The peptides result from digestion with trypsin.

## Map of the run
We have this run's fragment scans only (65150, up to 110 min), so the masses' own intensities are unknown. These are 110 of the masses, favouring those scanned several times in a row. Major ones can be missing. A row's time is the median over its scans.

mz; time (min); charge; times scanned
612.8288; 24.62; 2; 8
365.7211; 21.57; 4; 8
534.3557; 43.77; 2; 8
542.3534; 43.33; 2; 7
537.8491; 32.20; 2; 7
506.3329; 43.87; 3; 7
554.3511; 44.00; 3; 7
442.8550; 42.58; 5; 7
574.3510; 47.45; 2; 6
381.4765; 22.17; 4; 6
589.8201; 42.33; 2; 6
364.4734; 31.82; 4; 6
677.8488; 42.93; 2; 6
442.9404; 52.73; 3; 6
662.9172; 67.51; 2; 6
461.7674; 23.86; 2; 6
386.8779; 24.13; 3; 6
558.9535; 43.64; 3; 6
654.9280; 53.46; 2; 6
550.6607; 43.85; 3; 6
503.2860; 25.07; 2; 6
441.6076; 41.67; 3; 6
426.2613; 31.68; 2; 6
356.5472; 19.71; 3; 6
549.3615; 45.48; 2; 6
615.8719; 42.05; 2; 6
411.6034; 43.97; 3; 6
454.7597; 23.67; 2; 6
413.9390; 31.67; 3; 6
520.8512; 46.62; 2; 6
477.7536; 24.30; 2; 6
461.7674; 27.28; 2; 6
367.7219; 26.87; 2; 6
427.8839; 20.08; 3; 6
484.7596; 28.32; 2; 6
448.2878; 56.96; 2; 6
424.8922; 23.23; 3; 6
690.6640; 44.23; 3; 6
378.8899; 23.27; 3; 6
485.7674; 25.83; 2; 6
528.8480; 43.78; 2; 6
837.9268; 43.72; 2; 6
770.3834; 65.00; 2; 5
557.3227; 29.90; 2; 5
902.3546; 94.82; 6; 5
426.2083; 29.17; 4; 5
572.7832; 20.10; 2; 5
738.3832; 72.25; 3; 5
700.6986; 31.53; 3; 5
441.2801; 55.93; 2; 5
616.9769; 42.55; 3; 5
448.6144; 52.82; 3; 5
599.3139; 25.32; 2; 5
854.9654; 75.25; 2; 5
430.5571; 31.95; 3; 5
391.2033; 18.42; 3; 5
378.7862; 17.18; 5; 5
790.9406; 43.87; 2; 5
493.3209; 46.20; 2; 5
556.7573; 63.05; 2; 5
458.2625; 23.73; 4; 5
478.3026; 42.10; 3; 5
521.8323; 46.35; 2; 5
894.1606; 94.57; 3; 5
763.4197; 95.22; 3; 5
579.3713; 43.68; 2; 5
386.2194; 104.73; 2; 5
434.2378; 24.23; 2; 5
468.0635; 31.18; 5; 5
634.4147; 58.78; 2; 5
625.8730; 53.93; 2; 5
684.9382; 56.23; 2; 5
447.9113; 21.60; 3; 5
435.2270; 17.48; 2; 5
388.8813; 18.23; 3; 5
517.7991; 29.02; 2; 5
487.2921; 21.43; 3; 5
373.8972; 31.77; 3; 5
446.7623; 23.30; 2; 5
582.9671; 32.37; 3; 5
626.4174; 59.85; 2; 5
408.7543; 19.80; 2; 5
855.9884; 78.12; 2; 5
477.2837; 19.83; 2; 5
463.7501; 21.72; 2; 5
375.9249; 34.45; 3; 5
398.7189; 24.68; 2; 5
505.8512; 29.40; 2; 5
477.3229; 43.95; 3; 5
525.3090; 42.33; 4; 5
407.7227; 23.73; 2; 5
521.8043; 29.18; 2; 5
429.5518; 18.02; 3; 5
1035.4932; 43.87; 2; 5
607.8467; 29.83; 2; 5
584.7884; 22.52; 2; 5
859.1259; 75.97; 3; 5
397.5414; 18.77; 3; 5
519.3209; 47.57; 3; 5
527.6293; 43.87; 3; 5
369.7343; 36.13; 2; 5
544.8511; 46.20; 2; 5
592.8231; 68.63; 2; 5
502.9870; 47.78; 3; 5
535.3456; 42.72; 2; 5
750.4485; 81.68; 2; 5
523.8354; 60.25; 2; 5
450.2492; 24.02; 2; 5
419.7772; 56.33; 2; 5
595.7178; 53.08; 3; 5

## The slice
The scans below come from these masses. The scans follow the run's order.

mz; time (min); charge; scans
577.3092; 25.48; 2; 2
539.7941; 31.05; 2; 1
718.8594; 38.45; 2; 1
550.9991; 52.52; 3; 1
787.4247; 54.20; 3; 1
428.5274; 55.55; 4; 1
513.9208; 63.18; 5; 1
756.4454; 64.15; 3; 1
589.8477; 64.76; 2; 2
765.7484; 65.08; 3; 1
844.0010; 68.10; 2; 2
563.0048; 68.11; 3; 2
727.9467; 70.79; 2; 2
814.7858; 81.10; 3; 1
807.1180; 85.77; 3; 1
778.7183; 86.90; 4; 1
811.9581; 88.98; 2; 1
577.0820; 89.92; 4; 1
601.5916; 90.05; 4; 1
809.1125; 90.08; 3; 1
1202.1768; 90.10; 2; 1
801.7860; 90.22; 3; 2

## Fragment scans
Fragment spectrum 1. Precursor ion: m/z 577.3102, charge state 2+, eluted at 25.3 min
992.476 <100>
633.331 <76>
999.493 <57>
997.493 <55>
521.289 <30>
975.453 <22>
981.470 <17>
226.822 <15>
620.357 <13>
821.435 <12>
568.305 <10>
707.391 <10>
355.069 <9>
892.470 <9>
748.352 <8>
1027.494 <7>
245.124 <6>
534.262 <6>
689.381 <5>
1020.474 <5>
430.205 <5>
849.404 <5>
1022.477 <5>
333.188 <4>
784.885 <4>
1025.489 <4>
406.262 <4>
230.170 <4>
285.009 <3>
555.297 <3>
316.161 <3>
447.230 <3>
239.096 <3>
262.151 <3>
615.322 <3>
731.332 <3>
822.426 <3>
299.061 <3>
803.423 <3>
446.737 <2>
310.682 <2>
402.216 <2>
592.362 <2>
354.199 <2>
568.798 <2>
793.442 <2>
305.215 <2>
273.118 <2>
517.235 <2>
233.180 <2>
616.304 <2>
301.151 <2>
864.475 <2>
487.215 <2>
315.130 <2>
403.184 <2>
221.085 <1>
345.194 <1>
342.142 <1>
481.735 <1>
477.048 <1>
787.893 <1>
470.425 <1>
Best match: [TMTpro]-TDVSNASR
Confidence in the match: firm, 99%
Peak labels: 262.151: y2, 333.188: y3, 447.230: y4, 534.262: y5, 633.331: y6, 748.352: y7, 406.262: b1, 521.289: b2, 620.357: b3, 707.391: b4, 821.435: b5, 892.470: b6, 245.124: y2-NH3, 316.161: y3-NH3, 430.205: y4-NH3, 517.235: y5-NH3, 615.322: y6-H2O, 616.304: y6-NH3, 731.332: y7-NH3, 689.381: b4-H2O, 803.423: b5-H2O, 592.362: a3, 793.442: a5, 864.475: a6, 568.305: prec-H2O++, 568.798: prec-NH3++, 273.118: internal SNA, 301.151: internal VSN, 305.215: tag ion

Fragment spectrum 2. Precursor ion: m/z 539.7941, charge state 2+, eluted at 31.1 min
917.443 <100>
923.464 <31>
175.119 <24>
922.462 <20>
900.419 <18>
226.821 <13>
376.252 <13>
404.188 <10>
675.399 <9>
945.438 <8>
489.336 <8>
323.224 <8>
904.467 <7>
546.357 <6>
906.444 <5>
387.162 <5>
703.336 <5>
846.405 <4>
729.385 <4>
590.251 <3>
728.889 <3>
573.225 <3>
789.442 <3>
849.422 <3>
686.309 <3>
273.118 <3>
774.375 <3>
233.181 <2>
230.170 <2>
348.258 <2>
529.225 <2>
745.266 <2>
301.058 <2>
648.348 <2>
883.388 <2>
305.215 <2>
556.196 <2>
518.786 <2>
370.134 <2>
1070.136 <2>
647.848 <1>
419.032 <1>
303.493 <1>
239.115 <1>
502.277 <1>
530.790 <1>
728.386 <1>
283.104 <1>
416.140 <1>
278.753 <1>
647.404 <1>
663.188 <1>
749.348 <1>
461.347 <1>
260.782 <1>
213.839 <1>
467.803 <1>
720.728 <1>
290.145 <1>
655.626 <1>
Best match: [TMTpro]-AIGENDR
Confidence in the match: firm, 99%
Peak labels: 175.119: y1, 290.145: y2, 404.188: y3, 590.251: y5, 703.336: y6, 376.252: b1, 489.336: b2, 546.357: b3, 675.399: b4, 789.442: b5, 904.467: b6, 273.118: y2-NH3, 387.162: y3-NH3, 573.225: y5-NH3, 686.309: y6-NH3, 348.258: a1, 647.404: a4, 530.790: prec-H2O++, 416.140: internal GEND, 305.215: tag ion

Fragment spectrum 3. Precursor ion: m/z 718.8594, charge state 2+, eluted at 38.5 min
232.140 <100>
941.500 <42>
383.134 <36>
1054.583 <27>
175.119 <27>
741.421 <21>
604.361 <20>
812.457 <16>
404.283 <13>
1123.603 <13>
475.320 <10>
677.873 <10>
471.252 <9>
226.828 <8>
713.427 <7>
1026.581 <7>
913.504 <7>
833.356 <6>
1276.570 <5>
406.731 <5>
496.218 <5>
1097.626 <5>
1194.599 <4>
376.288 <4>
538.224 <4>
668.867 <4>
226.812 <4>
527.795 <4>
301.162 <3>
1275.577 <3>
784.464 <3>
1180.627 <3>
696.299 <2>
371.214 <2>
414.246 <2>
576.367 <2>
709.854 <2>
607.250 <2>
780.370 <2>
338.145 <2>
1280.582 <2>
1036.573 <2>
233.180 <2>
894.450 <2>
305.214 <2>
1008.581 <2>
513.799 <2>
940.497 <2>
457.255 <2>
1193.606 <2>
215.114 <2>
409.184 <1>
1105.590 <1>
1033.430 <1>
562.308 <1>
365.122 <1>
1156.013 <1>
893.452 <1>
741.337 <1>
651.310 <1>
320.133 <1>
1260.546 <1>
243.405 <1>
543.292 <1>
Best match: [TMTpro]-VAEHAEIC[Trioxidation]GR
Confidence in the match: good, 90%
Peak labels: 175.119: y1, 232.140: y2, 383.134: y3, 496.218: y4, 696.299: y6, 833.356: y7, 1033.430: y9, 404.283: b1, 475.320: b2, 604.361: b3, 741.421: b4, 812.457: b5, 406.731: b5++, 941.500: b6, 471.252: b6++, 1054.583: b7, 527.795: b7++, 215.114: y2-NH3, 365.122: y3-H2O, 607.250: y5-H2O, 1036.573: b7-H2O, 376.288: a1, 576.367: a3, 713.427: a4, 784.464: a5, 913.504: a6, 709.854: prec-H2O++, 320.133: internal AEH-H2O, 338.145: internal AEH, 409.184: internal AEHA, 305.214: tag ion

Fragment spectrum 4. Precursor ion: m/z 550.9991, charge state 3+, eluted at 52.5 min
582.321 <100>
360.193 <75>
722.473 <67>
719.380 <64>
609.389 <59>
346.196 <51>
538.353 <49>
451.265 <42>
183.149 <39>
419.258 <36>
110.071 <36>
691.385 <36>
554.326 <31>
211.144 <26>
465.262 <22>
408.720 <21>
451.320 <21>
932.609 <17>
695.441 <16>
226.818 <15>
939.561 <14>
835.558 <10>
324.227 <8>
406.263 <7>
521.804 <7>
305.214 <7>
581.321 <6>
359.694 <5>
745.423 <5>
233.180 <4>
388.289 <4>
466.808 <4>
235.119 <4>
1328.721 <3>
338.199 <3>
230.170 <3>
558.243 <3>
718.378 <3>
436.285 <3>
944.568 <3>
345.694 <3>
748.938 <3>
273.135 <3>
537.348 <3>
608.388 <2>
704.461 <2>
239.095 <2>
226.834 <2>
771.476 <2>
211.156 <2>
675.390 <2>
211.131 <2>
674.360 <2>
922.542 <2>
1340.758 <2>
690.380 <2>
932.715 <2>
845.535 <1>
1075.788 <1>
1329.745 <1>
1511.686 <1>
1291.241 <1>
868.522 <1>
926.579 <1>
Best match: [TMTpro]-NYHPILASK[TMTpro]
Confidence in the match: firm, 99%
Peak labels: 451.320: y1, 538.353: y2, 609.389: y3, 722.473: y4, 835.558: y5, 932.609: y6, 466.808: y6++, 419.258: b1, 582.321: b2, 719.380: b3, 360.193: b3++, 408.720: b4++, 465.262: b5++, 521.804: b6++, 704.461: y4-H2O, 554.326: a2, 691.385: a3, 183.149: internal PI-CO, 211.144: internal PI, 235.119: internal HP, 324.227: internal PIL, 110.071: imm H, 305.214: tag ion

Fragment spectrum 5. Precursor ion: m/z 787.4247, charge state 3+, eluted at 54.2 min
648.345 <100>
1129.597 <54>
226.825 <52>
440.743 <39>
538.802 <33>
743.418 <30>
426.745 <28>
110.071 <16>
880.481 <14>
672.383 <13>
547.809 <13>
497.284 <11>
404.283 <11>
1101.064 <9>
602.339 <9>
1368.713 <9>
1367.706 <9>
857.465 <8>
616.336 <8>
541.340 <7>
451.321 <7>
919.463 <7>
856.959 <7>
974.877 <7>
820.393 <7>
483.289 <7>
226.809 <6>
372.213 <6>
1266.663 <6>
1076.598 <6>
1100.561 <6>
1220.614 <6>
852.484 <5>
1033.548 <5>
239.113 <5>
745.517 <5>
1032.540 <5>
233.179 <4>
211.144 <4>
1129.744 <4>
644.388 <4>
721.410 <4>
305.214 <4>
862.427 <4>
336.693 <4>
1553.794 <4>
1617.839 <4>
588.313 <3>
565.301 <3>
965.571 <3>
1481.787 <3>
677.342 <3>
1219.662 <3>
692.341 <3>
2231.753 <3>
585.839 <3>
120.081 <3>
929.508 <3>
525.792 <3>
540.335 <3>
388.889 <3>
Best match: [TMTpro]-VHMAHITHPLVGDPVYGGR
Confidence in the match: firm, 99%
Peak labels: 648.345: y6, 820.393: y8, 919.463: y9, 1032.540: y10, 1129.597: y11, 565.301: y11++, 1266.663: y12, 1367.706: y13, 1617.839: y15, 404.283: b1, 541.340: b2, 672.383: b3, 336.693: b3++, 743.418: b4, 372.213: b4++, 880.481: b5, 440.743: b5++, 497.284: b6++, 547.809: b7++, 616.336: b8++, 721.410: b10++, 856.959: b13++, 1076.598: b7-H2O, 538.802: b7-H2O++, 644.388: a3, 852.484: a5, 211.144: internal PL, 239.113: internal TH, 110.071: imm H, 305.214: tag ion, 857.465: b13++ isotope, 1033.548: y10 isotope, 1368.713: y13 isotope

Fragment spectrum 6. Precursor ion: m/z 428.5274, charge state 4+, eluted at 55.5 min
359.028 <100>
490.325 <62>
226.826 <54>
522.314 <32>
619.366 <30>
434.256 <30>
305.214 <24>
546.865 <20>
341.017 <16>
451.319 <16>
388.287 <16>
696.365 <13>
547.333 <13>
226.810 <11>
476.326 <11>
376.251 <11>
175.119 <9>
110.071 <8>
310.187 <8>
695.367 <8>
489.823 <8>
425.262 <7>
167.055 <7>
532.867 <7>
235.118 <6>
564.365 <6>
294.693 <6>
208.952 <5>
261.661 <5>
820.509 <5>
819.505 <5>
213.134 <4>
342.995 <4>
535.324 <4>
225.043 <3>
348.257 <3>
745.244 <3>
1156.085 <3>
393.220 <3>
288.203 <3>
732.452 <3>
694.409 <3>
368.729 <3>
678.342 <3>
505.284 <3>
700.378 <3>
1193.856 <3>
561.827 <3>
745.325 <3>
Best match: [TMTpro]-ELK[TMTpro]LPPHIR
Confidence in the match: firm, 99%
Peak labels: 175.119: y1, 288.203: y2, 425.262: y3, 213.134: y3++, 522.314: y4, 261.661: y4++, 619.366: y5, 310.187: y5++, 732.452: y6, 434.256: b1, 490.325: b3++, 546.865: b4++, 505.284: y4-NH3, 110.071: imm H, 305.214: tag ion

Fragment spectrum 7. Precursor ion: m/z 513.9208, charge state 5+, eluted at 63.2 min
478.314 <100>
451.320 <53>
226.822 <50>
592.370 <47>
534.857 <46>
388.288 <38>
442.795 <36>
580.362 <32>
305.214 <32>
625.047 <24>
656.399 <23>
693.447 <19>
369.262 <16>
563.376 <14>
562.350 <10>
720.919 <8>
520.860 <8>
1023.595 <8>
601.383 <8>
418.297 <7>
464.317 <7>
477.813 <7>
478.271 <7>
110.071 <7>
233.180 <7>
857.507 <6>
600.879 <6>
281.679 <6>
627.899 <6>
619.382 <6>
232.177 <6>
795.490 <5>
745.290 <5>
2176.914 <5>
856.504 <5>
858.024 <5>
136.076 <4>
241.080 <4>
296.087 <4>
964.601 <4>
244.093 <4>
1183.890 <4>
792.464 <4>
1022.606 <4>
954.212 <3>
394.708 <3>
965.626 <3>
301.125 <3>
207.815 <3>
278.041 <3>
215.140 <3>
Best match: [TMTpro]-K[TMTpro]FAIDQEK[TMTpro]LEK[TMTpro]
Confidence in the match: firm, 99%
Peak labels: 451.320: y1, 580.362: y2, 693.447: y3, 563.376: y4++, 627.899: y5++, 369.262: b1++, 442.795: b2++, 478.314: b3++, 534.857: b4++, 592.370: b5++, 656.399: b6++, 720.919: b7++, 625.047: b8+++, 562.350: y2-H2O, 281.679: y2-H2O++, 619.382: y5-NH3++, 244.093: internal DQ, 305.214: tag ion

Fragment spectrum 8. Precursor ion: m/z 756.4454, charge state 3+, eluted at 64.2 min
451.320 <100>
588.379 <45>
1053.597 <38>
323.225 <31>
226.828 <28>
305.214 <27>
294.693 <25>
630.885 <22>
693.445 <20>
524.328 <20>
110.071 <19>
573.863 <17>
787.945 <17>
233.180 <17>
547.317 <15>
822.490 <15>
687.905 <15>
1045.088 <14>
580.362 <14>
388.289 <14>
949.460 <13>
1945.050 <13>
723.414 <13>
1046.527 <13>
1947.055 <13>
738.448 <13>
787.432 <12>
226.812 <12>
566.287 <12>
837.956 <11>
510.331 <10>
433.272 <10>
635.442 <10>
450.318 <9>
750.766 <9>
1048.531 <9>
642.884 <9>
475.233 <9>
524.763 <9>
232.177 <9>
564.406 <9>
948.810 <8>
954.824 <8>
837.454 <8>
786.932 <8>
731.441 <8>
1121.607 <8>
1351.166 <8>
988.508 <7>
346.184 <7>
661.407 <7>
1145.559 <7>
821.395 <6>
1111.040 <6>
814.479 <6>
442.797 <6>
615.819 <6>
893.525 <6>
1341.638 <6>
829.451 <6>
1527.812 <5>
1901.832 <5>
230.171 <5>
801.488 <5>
Best match: [TMTpro]-K[TMTpro]FYVNNAELEK[TMTpro]
Confidence in the match: firm, 99%
Peak labels: 451.320: y1, 580.362: y2, 693.445: y3, 822.490: y4, 893.525: y5, 1121.607: y7, 442.797: b2++, 524.328: b3++, 573.863: b4++, 630.885: b5++, 687.905: b6++, 787.945: b8++, 750.766: prec-NH3+++, 305.214: tag ion

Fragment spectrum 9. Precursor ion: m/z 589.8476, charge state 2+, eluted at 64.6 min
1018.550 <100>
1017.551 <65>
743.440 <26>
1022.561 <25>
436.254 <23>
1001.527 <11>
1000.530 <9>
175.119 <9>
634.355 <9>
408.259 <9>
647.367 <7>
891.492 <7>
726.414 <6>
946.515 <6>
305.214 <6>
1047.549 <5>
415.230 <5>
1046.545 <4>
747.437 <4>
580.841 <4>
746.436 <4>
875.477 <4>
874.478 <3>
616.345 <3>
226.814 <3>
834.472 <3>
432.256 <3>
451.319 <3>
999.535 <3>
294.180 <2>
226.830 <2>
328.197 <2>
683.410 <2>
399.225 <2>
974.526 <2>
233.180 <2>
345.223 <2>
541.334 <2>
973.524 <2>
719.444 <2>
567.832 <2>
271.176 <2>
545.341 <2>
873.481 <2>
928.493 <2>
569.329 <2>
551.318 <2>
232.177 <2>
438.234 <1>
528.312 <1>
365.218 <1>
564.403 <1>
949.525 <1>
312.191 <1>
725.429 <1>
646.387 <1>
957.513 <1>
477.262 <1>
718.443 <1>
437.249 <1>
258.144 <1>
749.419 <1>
Best match: [TMTpro]-MPTISGLR
Confidence in the match: firm, 99%
Peak labels: 175.119: y1, 345.223: y3, 432.256: y4, 545.341: y5, 646.387: y6, 743.440: y7, 436.254: b1, 634.355: b3, 747.437: b4, 834.472: b5, 891.492: b6, 271.176: y2-NH3, 328.197: y3-NH3, 415.230: y4-NH3, 528.312: y5-NH3, 725.429: y7-H2O, 726.414: y7-NH3, 616.345: b3-H2O, 873.481: b6-H2O, 408.259: a1, 719.444: a4, 580.841: prec-H2O++, 258.144: internal ISG, 294.180: internal PTI-H2O, 312.191: internal PTI, 399.225: internal PTIS, 569.329: internal PTISGL, 305.214: tag ion

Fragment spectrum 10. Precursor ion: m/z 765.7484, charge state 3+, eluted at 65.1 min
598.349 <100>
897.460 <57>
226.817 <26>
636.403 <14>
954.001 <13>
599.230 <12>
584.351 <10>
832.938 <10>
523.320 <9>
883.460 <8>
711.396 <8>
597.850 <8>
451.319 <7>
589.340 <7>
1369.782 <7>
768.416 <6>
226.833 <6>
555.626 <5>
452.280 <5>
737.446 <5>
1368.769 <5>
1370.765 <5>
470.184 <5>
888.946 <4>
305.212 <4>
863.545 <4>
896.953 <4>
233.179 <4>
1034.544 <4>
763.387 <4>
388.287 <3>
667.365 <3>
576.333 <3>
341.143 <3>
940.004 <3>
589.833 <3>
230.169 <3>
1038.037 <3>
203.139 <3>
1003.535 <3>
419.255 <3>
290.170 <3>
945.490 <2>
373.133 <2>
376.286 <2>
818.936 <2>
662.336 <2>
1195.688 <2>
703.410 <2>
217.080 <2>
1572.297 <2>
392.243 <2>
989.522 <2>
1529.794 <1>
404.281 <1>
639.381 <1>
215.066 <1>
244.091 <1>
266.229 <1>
Best match: [TMTpro]-NNETK[TMTpro]PENEEIVSAI
Confidence in the match: firm, 99%
Peak labels: 203.139: y2, 290.170: y3, 419.255: b1, 662.336: b3, 763.387: b4, 1195.688: b5, 598.349: b5++, 711.396: b7++, 768.416: b8++, 832.938: b9++, 897.460: b10++, 954.001: b11++, 1003.535: b12++, 589.340: b5-H2O++, 589.833: b5-NH3++, 888.946: b10-NH3++, 945.490: b11-NH3++, 1038.037: b13-H2O++, 244.091: internal NE, 341.143: internal PEN, 373.133: internal ENE, 470.184: internal PENE, 599.230: internal PENEE, 305.212: tag ion

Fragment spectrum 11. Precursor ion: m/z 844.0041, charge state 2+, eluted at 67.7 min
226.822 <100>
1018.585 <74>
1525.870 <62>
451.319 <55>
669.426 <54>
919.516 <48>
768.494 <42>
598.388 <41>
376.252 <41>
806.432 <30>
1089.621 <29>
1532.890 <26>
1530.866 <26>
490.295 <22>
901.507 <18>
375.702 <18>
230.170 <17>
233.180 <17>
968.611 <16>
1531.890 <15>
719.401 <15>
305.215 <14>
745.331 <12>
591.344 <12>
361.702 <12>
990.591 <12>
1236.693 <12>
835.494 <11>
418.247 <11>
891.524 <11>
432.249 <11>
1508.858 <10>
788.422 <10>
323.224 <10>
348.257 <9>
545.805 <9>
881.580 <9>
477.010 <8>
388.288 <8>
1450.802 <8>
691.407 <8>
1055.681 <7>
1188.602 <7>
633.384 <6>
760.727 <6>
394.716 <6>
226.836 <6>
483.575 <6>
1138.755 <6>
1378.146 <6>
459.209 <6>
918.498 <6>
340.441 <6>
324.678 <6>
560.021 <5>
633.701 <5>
Best match: [TMTpro]-ANTQSLVAFK[TMTpro]
Confidence in the match: firm, 99%
Peak labels: 451.319: y1, 598.388: y2, 669.426: y3, 768.494: y4, 881.580: y5, 968.611: y6, 376.252: b1, 490.295: b2, 591.344: b3, 719.401: b4, 806.432: b5, 919.516: b6, 1018.585: b7, 1089.621: b8, 1236.693: b9, 788.422: b5-H2O, 901.507: b6-H2O, 348.257: a1, 691.407: a4, 891.524: a6, 990.591: a7, 835.494: prec-NH3++, 305.215: tag ion

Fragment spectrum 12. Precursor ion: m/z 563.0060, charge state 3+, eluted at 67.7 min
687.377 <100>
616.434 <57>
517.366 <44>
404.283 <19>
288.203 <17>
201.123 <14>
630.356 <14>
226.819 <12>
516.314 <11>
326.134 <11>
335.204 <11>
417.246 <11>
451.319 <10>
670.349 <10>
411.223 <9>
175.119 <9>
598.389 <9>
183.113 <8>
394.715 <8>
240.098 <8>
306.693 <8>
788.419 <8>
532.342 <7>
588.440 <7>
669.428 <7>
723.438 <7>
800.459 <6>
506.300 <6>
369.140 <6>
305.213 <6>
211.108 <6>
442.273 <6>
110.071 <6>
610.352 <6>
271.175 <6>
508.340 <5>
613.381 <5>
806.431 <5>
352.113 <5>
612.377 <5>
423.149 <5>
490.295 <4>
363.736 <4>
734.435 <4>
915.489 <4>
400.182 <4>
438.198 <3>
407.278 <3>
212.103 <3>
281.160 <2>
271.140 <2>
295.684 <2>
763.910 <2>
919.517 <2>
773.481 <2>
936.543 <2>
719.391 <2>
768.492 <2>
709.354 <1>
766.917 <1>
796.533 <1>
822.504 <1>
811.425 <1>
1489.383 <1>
Same neutral mass as scan 11, in a different charge state and at about the same time. The peaks in common include that scan's b2, b4, b5, b6, y1, y2, y3 and y4.
Best match: [TMTpro]-ANTQSLVAFK[TMTpro]
Confidence in the match: good, 90%
Peak labels: 451.319: y1, 598.389: y2, 669.428: y3, 768.492: y4, 490.295: b2, 719.391: b4, 806.431: b5, 919.517: b6, 788.419: b5-H2O, 305.213: tag ion

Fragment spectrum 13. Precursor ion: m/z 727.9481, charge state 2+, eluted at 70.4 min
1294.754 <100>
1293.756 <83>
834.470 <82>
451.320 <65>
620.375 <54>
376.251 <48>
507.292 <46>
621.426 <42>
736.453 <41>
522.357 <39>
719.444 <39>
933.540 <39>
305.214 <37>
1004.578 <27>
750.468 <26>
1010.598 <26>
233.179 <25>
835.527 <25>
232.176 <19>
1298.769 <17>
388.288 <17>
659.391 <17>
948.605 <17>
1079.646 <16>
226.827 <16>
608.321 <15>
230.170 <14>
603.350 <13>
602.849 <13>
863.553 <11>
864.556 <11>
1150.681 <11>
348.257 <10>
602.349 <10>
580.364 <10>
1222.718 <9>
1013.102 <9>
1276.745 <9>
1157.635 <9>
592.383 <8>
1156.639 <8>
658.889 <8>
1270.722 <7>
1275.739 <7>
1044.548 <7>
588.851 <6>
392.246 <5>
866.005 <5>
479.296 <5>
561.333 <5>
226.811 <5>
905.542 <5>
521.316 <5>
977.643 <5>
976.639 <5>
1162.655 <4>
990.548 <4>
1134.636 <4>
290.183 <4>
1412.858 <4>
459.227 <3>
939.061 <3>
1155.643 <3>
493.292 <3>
Best match: [TMTpro]-AMLVDVAK[TMTpro]
Confidence in the match: firm, 99%
Peak labels: 451.320: y1, 522.357: y2, 621.426: y3, 736.453: y4, 835.527: y5, 948.605: y6, 1079.646: y7, 376.251: b1, 507.292: b2, 620.375: b3, 719.444: b4, 834.470: b5, 933.540: b6, 1004.578: b7, 348.257: a1, 479.296: a2, 592.383: a3, 905.542: a6, 459.227: internal MLVD, 305.214: tag ion

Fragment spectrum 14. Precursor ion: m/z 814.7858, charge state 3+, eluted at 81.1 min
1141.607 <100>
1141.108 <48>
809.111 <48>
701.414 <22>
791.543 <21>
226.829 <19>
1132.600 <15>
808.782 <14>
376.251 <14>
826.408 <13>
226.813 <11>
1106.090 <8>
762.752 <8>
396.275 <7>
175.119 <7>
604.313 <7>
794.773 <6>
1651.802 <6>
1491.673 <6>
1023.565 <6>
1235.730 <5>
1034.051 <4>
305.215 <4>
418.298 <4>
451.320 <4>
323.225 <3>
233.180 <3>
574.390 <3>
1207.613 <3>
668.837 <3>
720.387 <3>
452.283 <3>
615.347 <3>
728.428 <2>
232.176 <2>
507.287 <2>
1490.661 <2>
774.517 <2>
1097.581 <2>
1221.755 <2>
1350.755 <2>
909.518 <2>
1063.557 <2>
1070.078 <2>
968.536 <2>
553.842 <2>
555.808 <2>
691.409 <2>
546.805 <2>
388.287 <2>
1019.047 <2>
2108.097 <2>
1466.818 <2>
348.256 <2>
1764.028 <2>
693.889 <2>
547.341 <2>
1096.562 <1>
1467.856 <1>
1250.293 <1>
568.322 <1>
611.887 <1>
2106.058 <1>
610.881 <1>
Best match: [TMTpro]-AMLANMRDELSDALK[TMTpro]R
Confidence in the match: firm, 99%
Peak labels: 175.119: y1, 791.543: y4, 396.275: y4++, 553.842: y7++, 1235.730: y8, 1350.755: y9, 968.536: y14++, 1034.051: y15++, 376.251: b1, 507.287: b2, 691.409: b4, 546.805: b7++, 1207.613: b8, 604.313: b8++, 668.837: b9++, 1651.802: b12, 826.408: b12++, 774.517: y4-NH3, 348.256: a1, 808.782: prec-H2O+++, 809.111: prec-NH3+++, 305.215: tag ion

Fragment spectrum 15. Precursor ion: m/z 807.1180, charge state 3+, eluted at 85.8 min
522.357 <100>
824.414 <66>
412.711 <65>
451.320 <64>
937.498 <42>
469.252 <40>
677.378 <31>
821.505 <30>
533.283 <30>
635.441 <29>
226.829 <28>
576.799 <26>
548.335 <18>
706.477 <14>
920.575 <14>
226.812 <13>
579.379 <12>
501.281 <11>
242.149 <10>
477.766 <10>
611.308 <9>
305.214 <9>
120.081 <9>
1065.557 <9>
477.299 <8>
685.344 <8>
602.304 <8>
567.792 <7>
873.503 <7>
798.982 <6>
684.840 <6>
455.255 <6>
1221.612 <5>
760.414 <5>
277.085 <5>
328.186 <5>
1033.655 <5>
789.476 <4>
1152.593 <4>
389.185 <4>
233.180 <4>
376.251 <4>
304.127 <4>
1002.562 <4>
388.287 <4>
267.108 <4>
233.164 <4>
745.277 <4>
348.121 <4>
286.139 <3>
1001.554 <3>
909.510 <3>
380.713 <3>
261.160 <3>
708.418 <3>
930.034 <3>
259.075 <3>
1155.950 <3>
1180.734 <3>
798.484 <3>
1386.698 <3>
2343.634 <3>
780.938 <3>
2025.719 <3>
Best match: [TMTpro]-TAAEM[Oxidation]IQSSFLVDAIAK[TMTpro]
Confidence in the match: firm, 99%
Peak labels: 451.320: y1, 522.357: y2, 635.441: y3, 706.477: y4, 821.505: y5, 920.575: y6, 1033.655: y7, 1180.734: y8, 477.299: b2, 548.335: b3, 677.378: b4, 824.414: b5, 937.498: b6, 1065.557: b7, 1152.593: b8, 1386.698: b10, 760.414: b5-CH4SO, 873.503: b6-CH4SO, 1001.554: b7-CH4SO, 1221.612: b9-H2O, 233.164: internal FL-CO, 242.149: internal IQ, 259.075: internal EM[Oxidation]-H2O, 261.160: internal FL, 277.085: internal EM[Oxidation], 286.139: internal VDA, 328.186: internal LVD, 348.121: internal AEM[Oxidation], 389.185: internal M[Oxidation]IQ, 120.081: imm F, 305.214: tag ion, 1002.562: b7-CH4SO isotope

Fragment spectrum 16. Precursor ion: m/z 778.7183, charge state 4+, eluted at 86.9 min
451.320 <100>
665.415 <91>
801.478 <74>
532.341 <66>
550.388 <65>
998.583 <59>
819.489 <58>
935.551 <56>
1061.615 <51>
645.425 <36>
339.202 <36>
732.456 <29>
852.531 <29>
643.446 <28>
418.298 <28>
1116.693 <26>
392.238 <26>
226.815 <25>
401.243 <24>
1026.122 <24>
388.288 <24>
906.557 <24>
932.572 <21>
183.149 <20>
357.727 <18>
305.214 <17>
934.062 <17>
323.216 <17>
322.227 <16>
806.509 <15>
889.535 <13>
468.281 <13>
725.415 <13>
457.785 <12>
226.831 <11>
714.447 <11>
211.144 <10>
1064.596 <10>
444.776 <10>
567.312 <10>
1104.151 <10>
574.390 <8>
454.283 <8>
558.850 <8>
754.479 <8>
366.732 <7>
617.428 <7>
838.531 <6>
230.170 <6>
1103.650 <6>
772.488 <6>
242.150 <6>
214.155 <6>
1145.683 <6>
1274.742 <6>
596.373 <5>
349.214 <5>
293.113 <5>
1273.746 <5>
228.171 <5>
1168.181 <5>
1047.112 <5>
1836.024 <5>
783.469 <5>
Best match: [TMTpro]-INISSIEPLK[TMTpro]YEPIQIDVK[TMTpro]
Confidence in the match: firm, 99%
Peak labels: 451.320: y1, 550.388: y2, 665.415: y3, 906.557: y5, 1116.693: y7, 558.850: y7++, 1026.122: y12++, 418.298: b1, 532.341: b2, 645.425: b3, 732.456: b4, 819.489: b5, 932.572: b6, 1061.615: b7, 852.531: b10++, 934.062: b11++, 998.583: b12++, 1047.112: b13++, 1103.650: b14++, 889.535: y5-NH3, 444.776: y5-H2O++, 714.447: b4-H2O, 801.478: b5-H2O, 617.428: a3, 183.149: internal PL-CO, 211.144: internal PL, 214.155: internal IQ-CO, 242.150: internal IQ, 293.113: internal YE, 339.202: internal PIQ, 567.312: internal PIQID, 596.373: internal K[TMTpro]Y, 643.446: internal PLK[TMTpro], 725.415: internal K[TMTpro]YE, 772.488: internal EPLK[TMTpro], 806.509: internal PLK[TMTpro]Y, 935.551: internal PLK[TMTpro]YE, 305.214: tag ion, 1104.151: b14++ isotope

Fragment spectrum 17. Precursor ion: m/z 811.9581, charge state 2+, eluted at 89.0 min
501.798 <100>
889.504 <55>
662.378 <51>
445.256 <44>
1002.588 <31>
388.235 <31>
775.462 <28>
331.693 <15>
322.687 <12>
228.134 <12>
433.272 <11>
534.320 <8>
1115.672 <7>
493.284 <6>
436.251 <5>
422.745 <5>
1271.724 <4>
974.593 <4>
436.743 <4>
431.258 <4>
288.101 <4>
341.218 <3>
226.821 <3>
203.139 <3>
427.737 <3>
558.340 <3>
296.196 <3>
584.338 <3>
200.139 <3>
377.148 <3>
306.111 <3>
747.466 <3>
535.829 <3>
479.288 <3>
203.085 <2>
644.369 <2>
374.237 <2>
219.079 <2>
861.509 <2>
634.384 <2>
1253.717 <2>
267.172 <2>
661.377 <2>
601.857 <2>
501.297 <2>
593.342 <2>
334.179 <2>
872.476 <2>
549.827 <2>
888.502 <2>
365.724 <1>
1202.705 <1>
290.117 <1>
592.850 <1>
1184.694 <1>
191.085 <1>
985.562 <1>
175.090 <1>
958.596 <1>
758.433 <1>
Best match: [TMTpro]-QTQINLLSSMAI
Confidence in the match: firm, 98%
Peak labels: 203.139: y2, 334.179: y3, 433.272: b1, 534.320: b2, 662.378: b3, 775.462: b4, 889.504: b5, 1002.588: b6, 1115.672: b7, 1202.705: b8, 644.369: b3-H2O, 758.433: b4-NH3, 872.476: b5-NH3, 985.562: b6-NH3, 1184.694: b8-H2O, 1271.724: b9-H2O, 634.384: a3, 747.466: a4, 861.509: a5, 974.593: a6, 175.090: internal MA-CO, 191.085: internal SM-CO, 200.139: internal IN-CO, 203.085: internal MA, 219.079: internal SM, 228.134: internal IN, 288.101: internal SSM-H2O, 290.117: internal SMA, 306.111: internal SSM, 341.218: internal INL, 377.148: internal SSMA

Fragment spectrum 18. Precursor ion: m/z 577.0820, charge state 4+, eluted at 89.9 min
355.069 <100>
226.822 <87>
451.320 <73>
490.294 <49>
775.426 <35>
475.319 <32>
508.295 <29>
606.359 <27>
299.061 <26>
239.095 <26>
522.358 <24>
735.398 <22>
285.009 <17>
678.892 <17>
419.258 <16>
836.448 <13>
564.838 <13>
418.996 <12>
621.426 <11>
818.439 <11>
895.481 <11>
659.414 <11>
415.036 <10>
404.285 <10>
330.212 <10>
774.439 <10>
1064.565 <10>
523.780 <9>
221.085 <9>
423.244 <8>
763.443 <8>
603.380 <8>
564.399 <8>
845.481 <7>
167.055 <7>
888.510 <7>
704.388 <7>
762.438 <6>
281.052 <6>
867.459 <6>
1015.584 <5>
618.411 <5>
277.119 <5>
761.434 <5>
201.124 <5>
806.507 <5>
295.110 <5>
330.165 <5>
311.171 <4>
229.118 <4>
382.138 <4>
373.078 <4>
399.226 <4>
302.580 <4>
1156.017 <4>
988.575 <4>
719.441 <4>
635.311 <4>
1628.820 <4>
Best match: [TMTpro]-VAMETLDLLGLADHAK[TMTpro]
Confidence in the match: firm, 99%
Peak labels: 451.320: y1, 522.358: y2, 659.414: y3, 330.212: y3++, 774.439: y4, 845.481: y5, 423.244: y5++, 1015.584: y7, 508.295: y7++, 564.838: y8++, 678.892: y10++, 404.285: b1, 475.319: b2, 606.359: b3, 735.398: b4, 836.448: b5, 1064.565: b7, 818.439: b5-H2O, 330.165: internal TLD, 399.226: internal DLLG

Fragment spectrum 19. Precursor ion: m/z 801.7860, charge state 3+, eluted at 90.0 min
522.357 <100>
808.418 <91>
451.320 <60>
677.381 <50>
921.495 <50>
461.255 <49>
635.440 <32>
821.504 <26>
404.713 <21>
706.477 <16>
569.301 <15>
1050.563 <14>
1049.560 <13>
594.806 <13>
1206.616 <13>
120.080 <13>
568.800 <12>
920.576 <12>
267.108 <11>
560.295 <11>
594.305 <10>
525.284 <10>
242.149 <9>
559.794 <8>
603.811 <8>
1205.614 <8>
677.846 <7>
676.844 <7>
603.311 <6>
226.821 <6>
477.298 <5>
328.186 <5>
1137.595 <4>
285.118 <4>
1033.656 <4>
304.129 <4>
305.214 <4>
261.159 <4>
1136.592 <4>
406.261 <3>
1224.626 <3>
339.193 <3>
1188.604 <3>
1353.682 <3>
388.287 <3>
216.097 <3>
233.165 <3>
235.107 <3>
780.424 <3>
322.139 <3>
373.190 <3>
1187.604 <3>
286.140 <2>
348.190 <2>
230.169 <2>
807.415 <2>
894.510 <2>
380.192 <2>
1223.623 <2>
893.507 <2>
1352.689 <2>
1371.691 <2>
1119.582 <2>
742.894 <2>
Compared with scan 15, the neutral mass is about 16.00 Da lighter. Recurring here: that scan's b4, y1, y2, y3, y4, y5, y6 and y7. Shifted by that mass: that scan's b5 to 808.418, b6 to 921.495, b7 to 1049.560, b8 to 1136.592.
Best match: [TMTpro]-TAAEMIQSSFLVDAIAK[TMTpro]
Confidence in the match: firm, 99%
Peak labels: 451.320: y1, 522.357: y2, 635.440: y3, 706.477: y4, 821.504: y5, 920.576: y6, 1033.656: y7, 406.261: b1, 477.298: b2, 677.381: b4, 808.418: b5, 921.495: b6, 1049.560: b7, 1136.592: b8, 1223.623: b9, 1205.614: b9-H2O, 1352.689: b10-H2O, 780.424: a5, 893.507: a6, 216.097: internal QS, 233.165: internal FL-CO, 235.107: internal SF, 242.149: internal IQ, 261.159: internal FL, 286.140: internal VDA, 304.129: internal SSF-H2O, 322.139: internal SSF, 328.186: internal LVD, 348.190: internal SFL, 373.190: internal MIQ, 120.080: imm F, 305.214: tag ion, 894.510: a6 isotope, 1050.563: b7 isotope, 1137.595: b8 isotope, 1224.626: b9 isotope, 1353.682: b10-H2O isotope

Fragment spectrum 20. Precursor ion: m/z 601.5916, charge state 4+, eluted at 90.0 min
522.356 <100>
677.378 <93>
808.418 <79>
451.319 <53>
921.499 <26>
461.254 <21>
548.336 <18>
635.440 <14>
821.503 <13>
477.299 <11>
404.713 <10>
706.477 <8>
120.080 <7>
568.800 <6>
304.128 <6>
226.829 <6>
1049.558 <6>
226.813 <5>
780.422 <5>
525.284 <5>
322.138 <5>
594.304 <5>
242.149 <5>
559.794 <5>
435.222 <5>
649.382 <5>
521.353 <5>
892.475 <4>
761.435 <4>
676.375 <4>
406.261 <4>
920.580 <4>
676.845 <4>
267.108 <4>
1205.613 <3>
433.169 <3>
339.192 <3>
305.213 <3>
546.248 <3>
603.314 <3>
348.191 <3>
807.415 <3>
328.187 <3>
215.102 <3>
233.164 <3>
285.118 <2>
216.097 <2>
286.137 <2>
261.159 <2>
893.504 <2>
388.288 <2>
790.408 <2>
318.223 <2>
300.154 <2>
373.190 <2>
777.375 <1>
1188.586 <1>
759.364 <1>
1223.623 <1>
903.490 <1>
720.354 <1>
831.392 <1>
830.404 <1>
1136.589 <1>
The same neutral mass as scan 19, in a different charge state and at about the same time. Recurring here: that scan's b8, b9, y1, y2, y3, y4, y5 and y6.
Best match: [TMTpro]-TAAEMIQSSFLVDAIAK[TMTpro]
Confidence in the match: firm, 99%
Peak labels: 451.319: y1, 522.356: y2, 635.440: y3, 318.223: y3++, 706.477: y4, 821.503: y5, 920.580: y6, 406.261: b1, 477.299: b2, 548.336: b3, 677.378: b4, 808.418: b5, 921.499: b6, 1049.558: b7, 1136.589: b8, 1223.623: b9, 790.408: b5-H2O, 903.490: b6-H2O, 1205.613: b9-H2O, 649.382: a4, 780.422: a5, 893.504: a6, 215.102: internal VD, 216.097: internal QS, 233.164: internal FL-CO, 242.149: internal IQ, 261.159: internal FL, 286.137: internal VDA, 300.154: internal DAI, 304.128: internal SSF-H2O, 322.138: internal SSF, 328.187: internal LVD, 348.191: internal SFL, 373.190: internal MIQ, 435.222: internal SSFL, 120.080: imm F, 305.213: tag ion

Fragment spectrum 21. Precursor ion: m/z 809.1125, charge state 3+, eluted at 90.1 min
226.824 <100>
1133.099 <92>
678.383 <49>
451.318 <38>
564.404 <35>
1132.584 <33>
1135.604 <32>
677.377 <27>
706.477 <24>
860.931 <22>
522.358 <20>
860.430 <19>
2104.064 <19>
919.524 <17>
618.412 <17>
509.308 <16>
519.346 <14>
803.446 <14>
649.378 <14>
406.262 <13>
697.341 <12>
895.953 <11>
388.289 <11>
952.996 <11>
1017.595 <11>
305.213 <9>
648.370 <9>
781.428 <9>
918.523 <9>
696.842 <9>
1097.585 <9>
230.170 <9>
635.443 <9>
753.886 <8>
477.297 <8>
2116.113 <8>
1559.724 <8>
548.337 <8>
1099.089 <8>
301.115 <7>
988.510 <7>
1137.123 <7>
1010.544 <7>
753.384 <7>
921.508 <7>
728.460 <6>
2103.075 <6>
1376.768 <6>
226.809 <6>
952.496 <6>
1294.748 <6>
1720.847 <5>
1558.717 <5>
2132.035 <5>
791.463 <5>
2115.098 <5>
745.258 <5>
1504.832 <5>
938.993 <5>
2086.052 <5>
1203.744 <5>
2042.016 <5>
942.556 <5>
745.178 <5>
Relative to scan 20, the neutral mass is about 21.98 Da heavier. Shared peaks include scan 20's b2, b3, b4, b6, y1, y2, y3 and y4. Shifted by that mass: that scan's y6 to 942.556.
Best match: [TMTpro]-TAAEMIQSSFLVDAIAK[TMTpro], carrying a sodium ion in place of a proton (+21.982 Da) at an undetermined site
Confidence in the match: good, 90%
Peak labels: 451.318: y1, 522.358: y2, 635.443: y3, 706.477: y4, 942.556: y6, 1376.768: y10, 1504.832: y11, 1010.544: y16++, 406.262: b1, 477.297: b2, 548.337: b3, 677.377: b4, 921.508: b6, 618.412: y3-NH3, 803.446: prec-NH3+++, 305.213: tag ion

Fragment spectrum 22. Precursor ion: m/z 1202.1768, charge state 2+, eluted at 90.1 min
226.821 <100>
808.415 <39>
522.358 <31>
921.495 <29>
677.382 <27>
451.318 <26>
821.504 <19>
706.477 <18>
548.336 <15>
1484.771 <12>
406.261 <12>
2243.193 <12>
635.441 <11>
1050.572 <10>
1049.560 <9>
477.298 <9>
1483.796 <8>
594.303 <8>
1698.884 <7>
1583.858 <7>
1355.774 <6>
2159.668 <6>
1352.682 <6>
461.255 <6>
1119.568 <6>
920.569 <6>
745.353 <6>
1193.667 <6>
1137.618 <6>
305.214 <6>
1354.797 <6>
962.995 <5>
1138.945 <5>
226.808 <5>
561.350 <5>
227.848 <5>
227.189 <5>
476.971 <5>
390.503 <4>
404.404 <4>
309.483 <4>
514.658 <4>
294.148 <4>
Same neutral mass as scan 20, at another charge and at about the same time. Shared peaks include scan 20's b6, b7, y1, y2, y3, y4, y5 and y6.
Best match: [TMTpro]-TAAEMIQSSFLVDAIAK[TMTpro]
Confidence in the match: firm, 99%
Peak labels: 451.318: y1, 522.358: y2, 635.441: y3, 706.477: y4, 821.504: y5, 920.569: y6, 1354.797: y10, 406.261: b1, 477.298: b2, 548.336: b3, 677.382: b4, 808.415: b5, 921.495: b6, 1049.560: b7, 1483.796: b11, 1119.568: b8-NH3, 1352.682: b10-H2O, 1193.667: prec-NH3++, 305.214: tag ion, 1050.572: b7 isotope

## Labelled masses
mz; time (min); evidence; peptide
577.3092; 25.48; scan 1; [TMTpro]-TDVSNASR
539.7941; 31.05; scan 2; [TMTpro]-AIGENDR
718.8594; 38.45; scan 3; [TMTpro]-VAEHAEIC[Trioxidation]GR
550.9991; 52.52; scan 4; [TMTpro]-NYHPILASK[TMTpro]
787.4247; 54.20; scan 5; [TMTpro]-VHMAHITHPLVGDPVYGGR
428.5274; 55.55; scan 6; [TMTpro]-ELK[TMTpro]LPPHIR
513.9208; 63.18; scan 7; [TMTpro]-K[TMTpro]FAIDQEK[TMTpro]LEK[TMTpro]
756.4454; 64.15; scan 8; [TMTpro]-K[TMTpro]FYVNNAELEK[TMTpro]
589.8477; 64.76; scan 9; [TMTpro]-MPTISGLR
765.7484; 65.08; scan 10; [TMTpro]-NNETK[TMTpro]PENEEIVSAI
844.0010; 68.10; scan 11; [TMTpro]-ANTQSLVAFK[TMTpro]
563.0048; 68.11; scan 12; [TMTpro]-ANTQSLVAFK[TMTpro]
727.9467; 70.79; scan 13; [TMTpro]-AMLVDVAK[TMTpro]
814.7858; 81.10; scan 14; [TMTpro]-AMLANMRDELSDALK[TMTpro]R
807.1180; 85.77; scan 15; [TMTpro]-TAAEM[Oxidation]IQSSFLVDAIAK[TMTpro]
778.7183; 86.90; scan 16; [TMTpro]-INISSIEPLK[TMTpro]YEPIQIDVK[TMTpro]
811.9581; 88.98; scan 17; [TMTpro]-QTQINLLSSMAI
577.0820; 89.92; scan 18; [TMTpro]-VAMETLDLLGLADHAK[TMTpro]
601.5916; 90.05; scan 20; [TMTpro]-TAAEMIQSSFLVDAIAK[TMTpro]
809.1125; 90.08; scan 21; [TMTpro]-TAAEMIQSSFLVDAIAK[TMTpro] with a sodium ion in place of a proton (+21.982 Da); the site is not settled
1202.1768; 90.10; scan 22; [TMTpro]-TAAEMIQSSFLVDAIAK[TMTpro]
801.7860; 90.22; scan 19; [TMTpro]-TAAEMIQSSFLVDAIAK[TMTpro]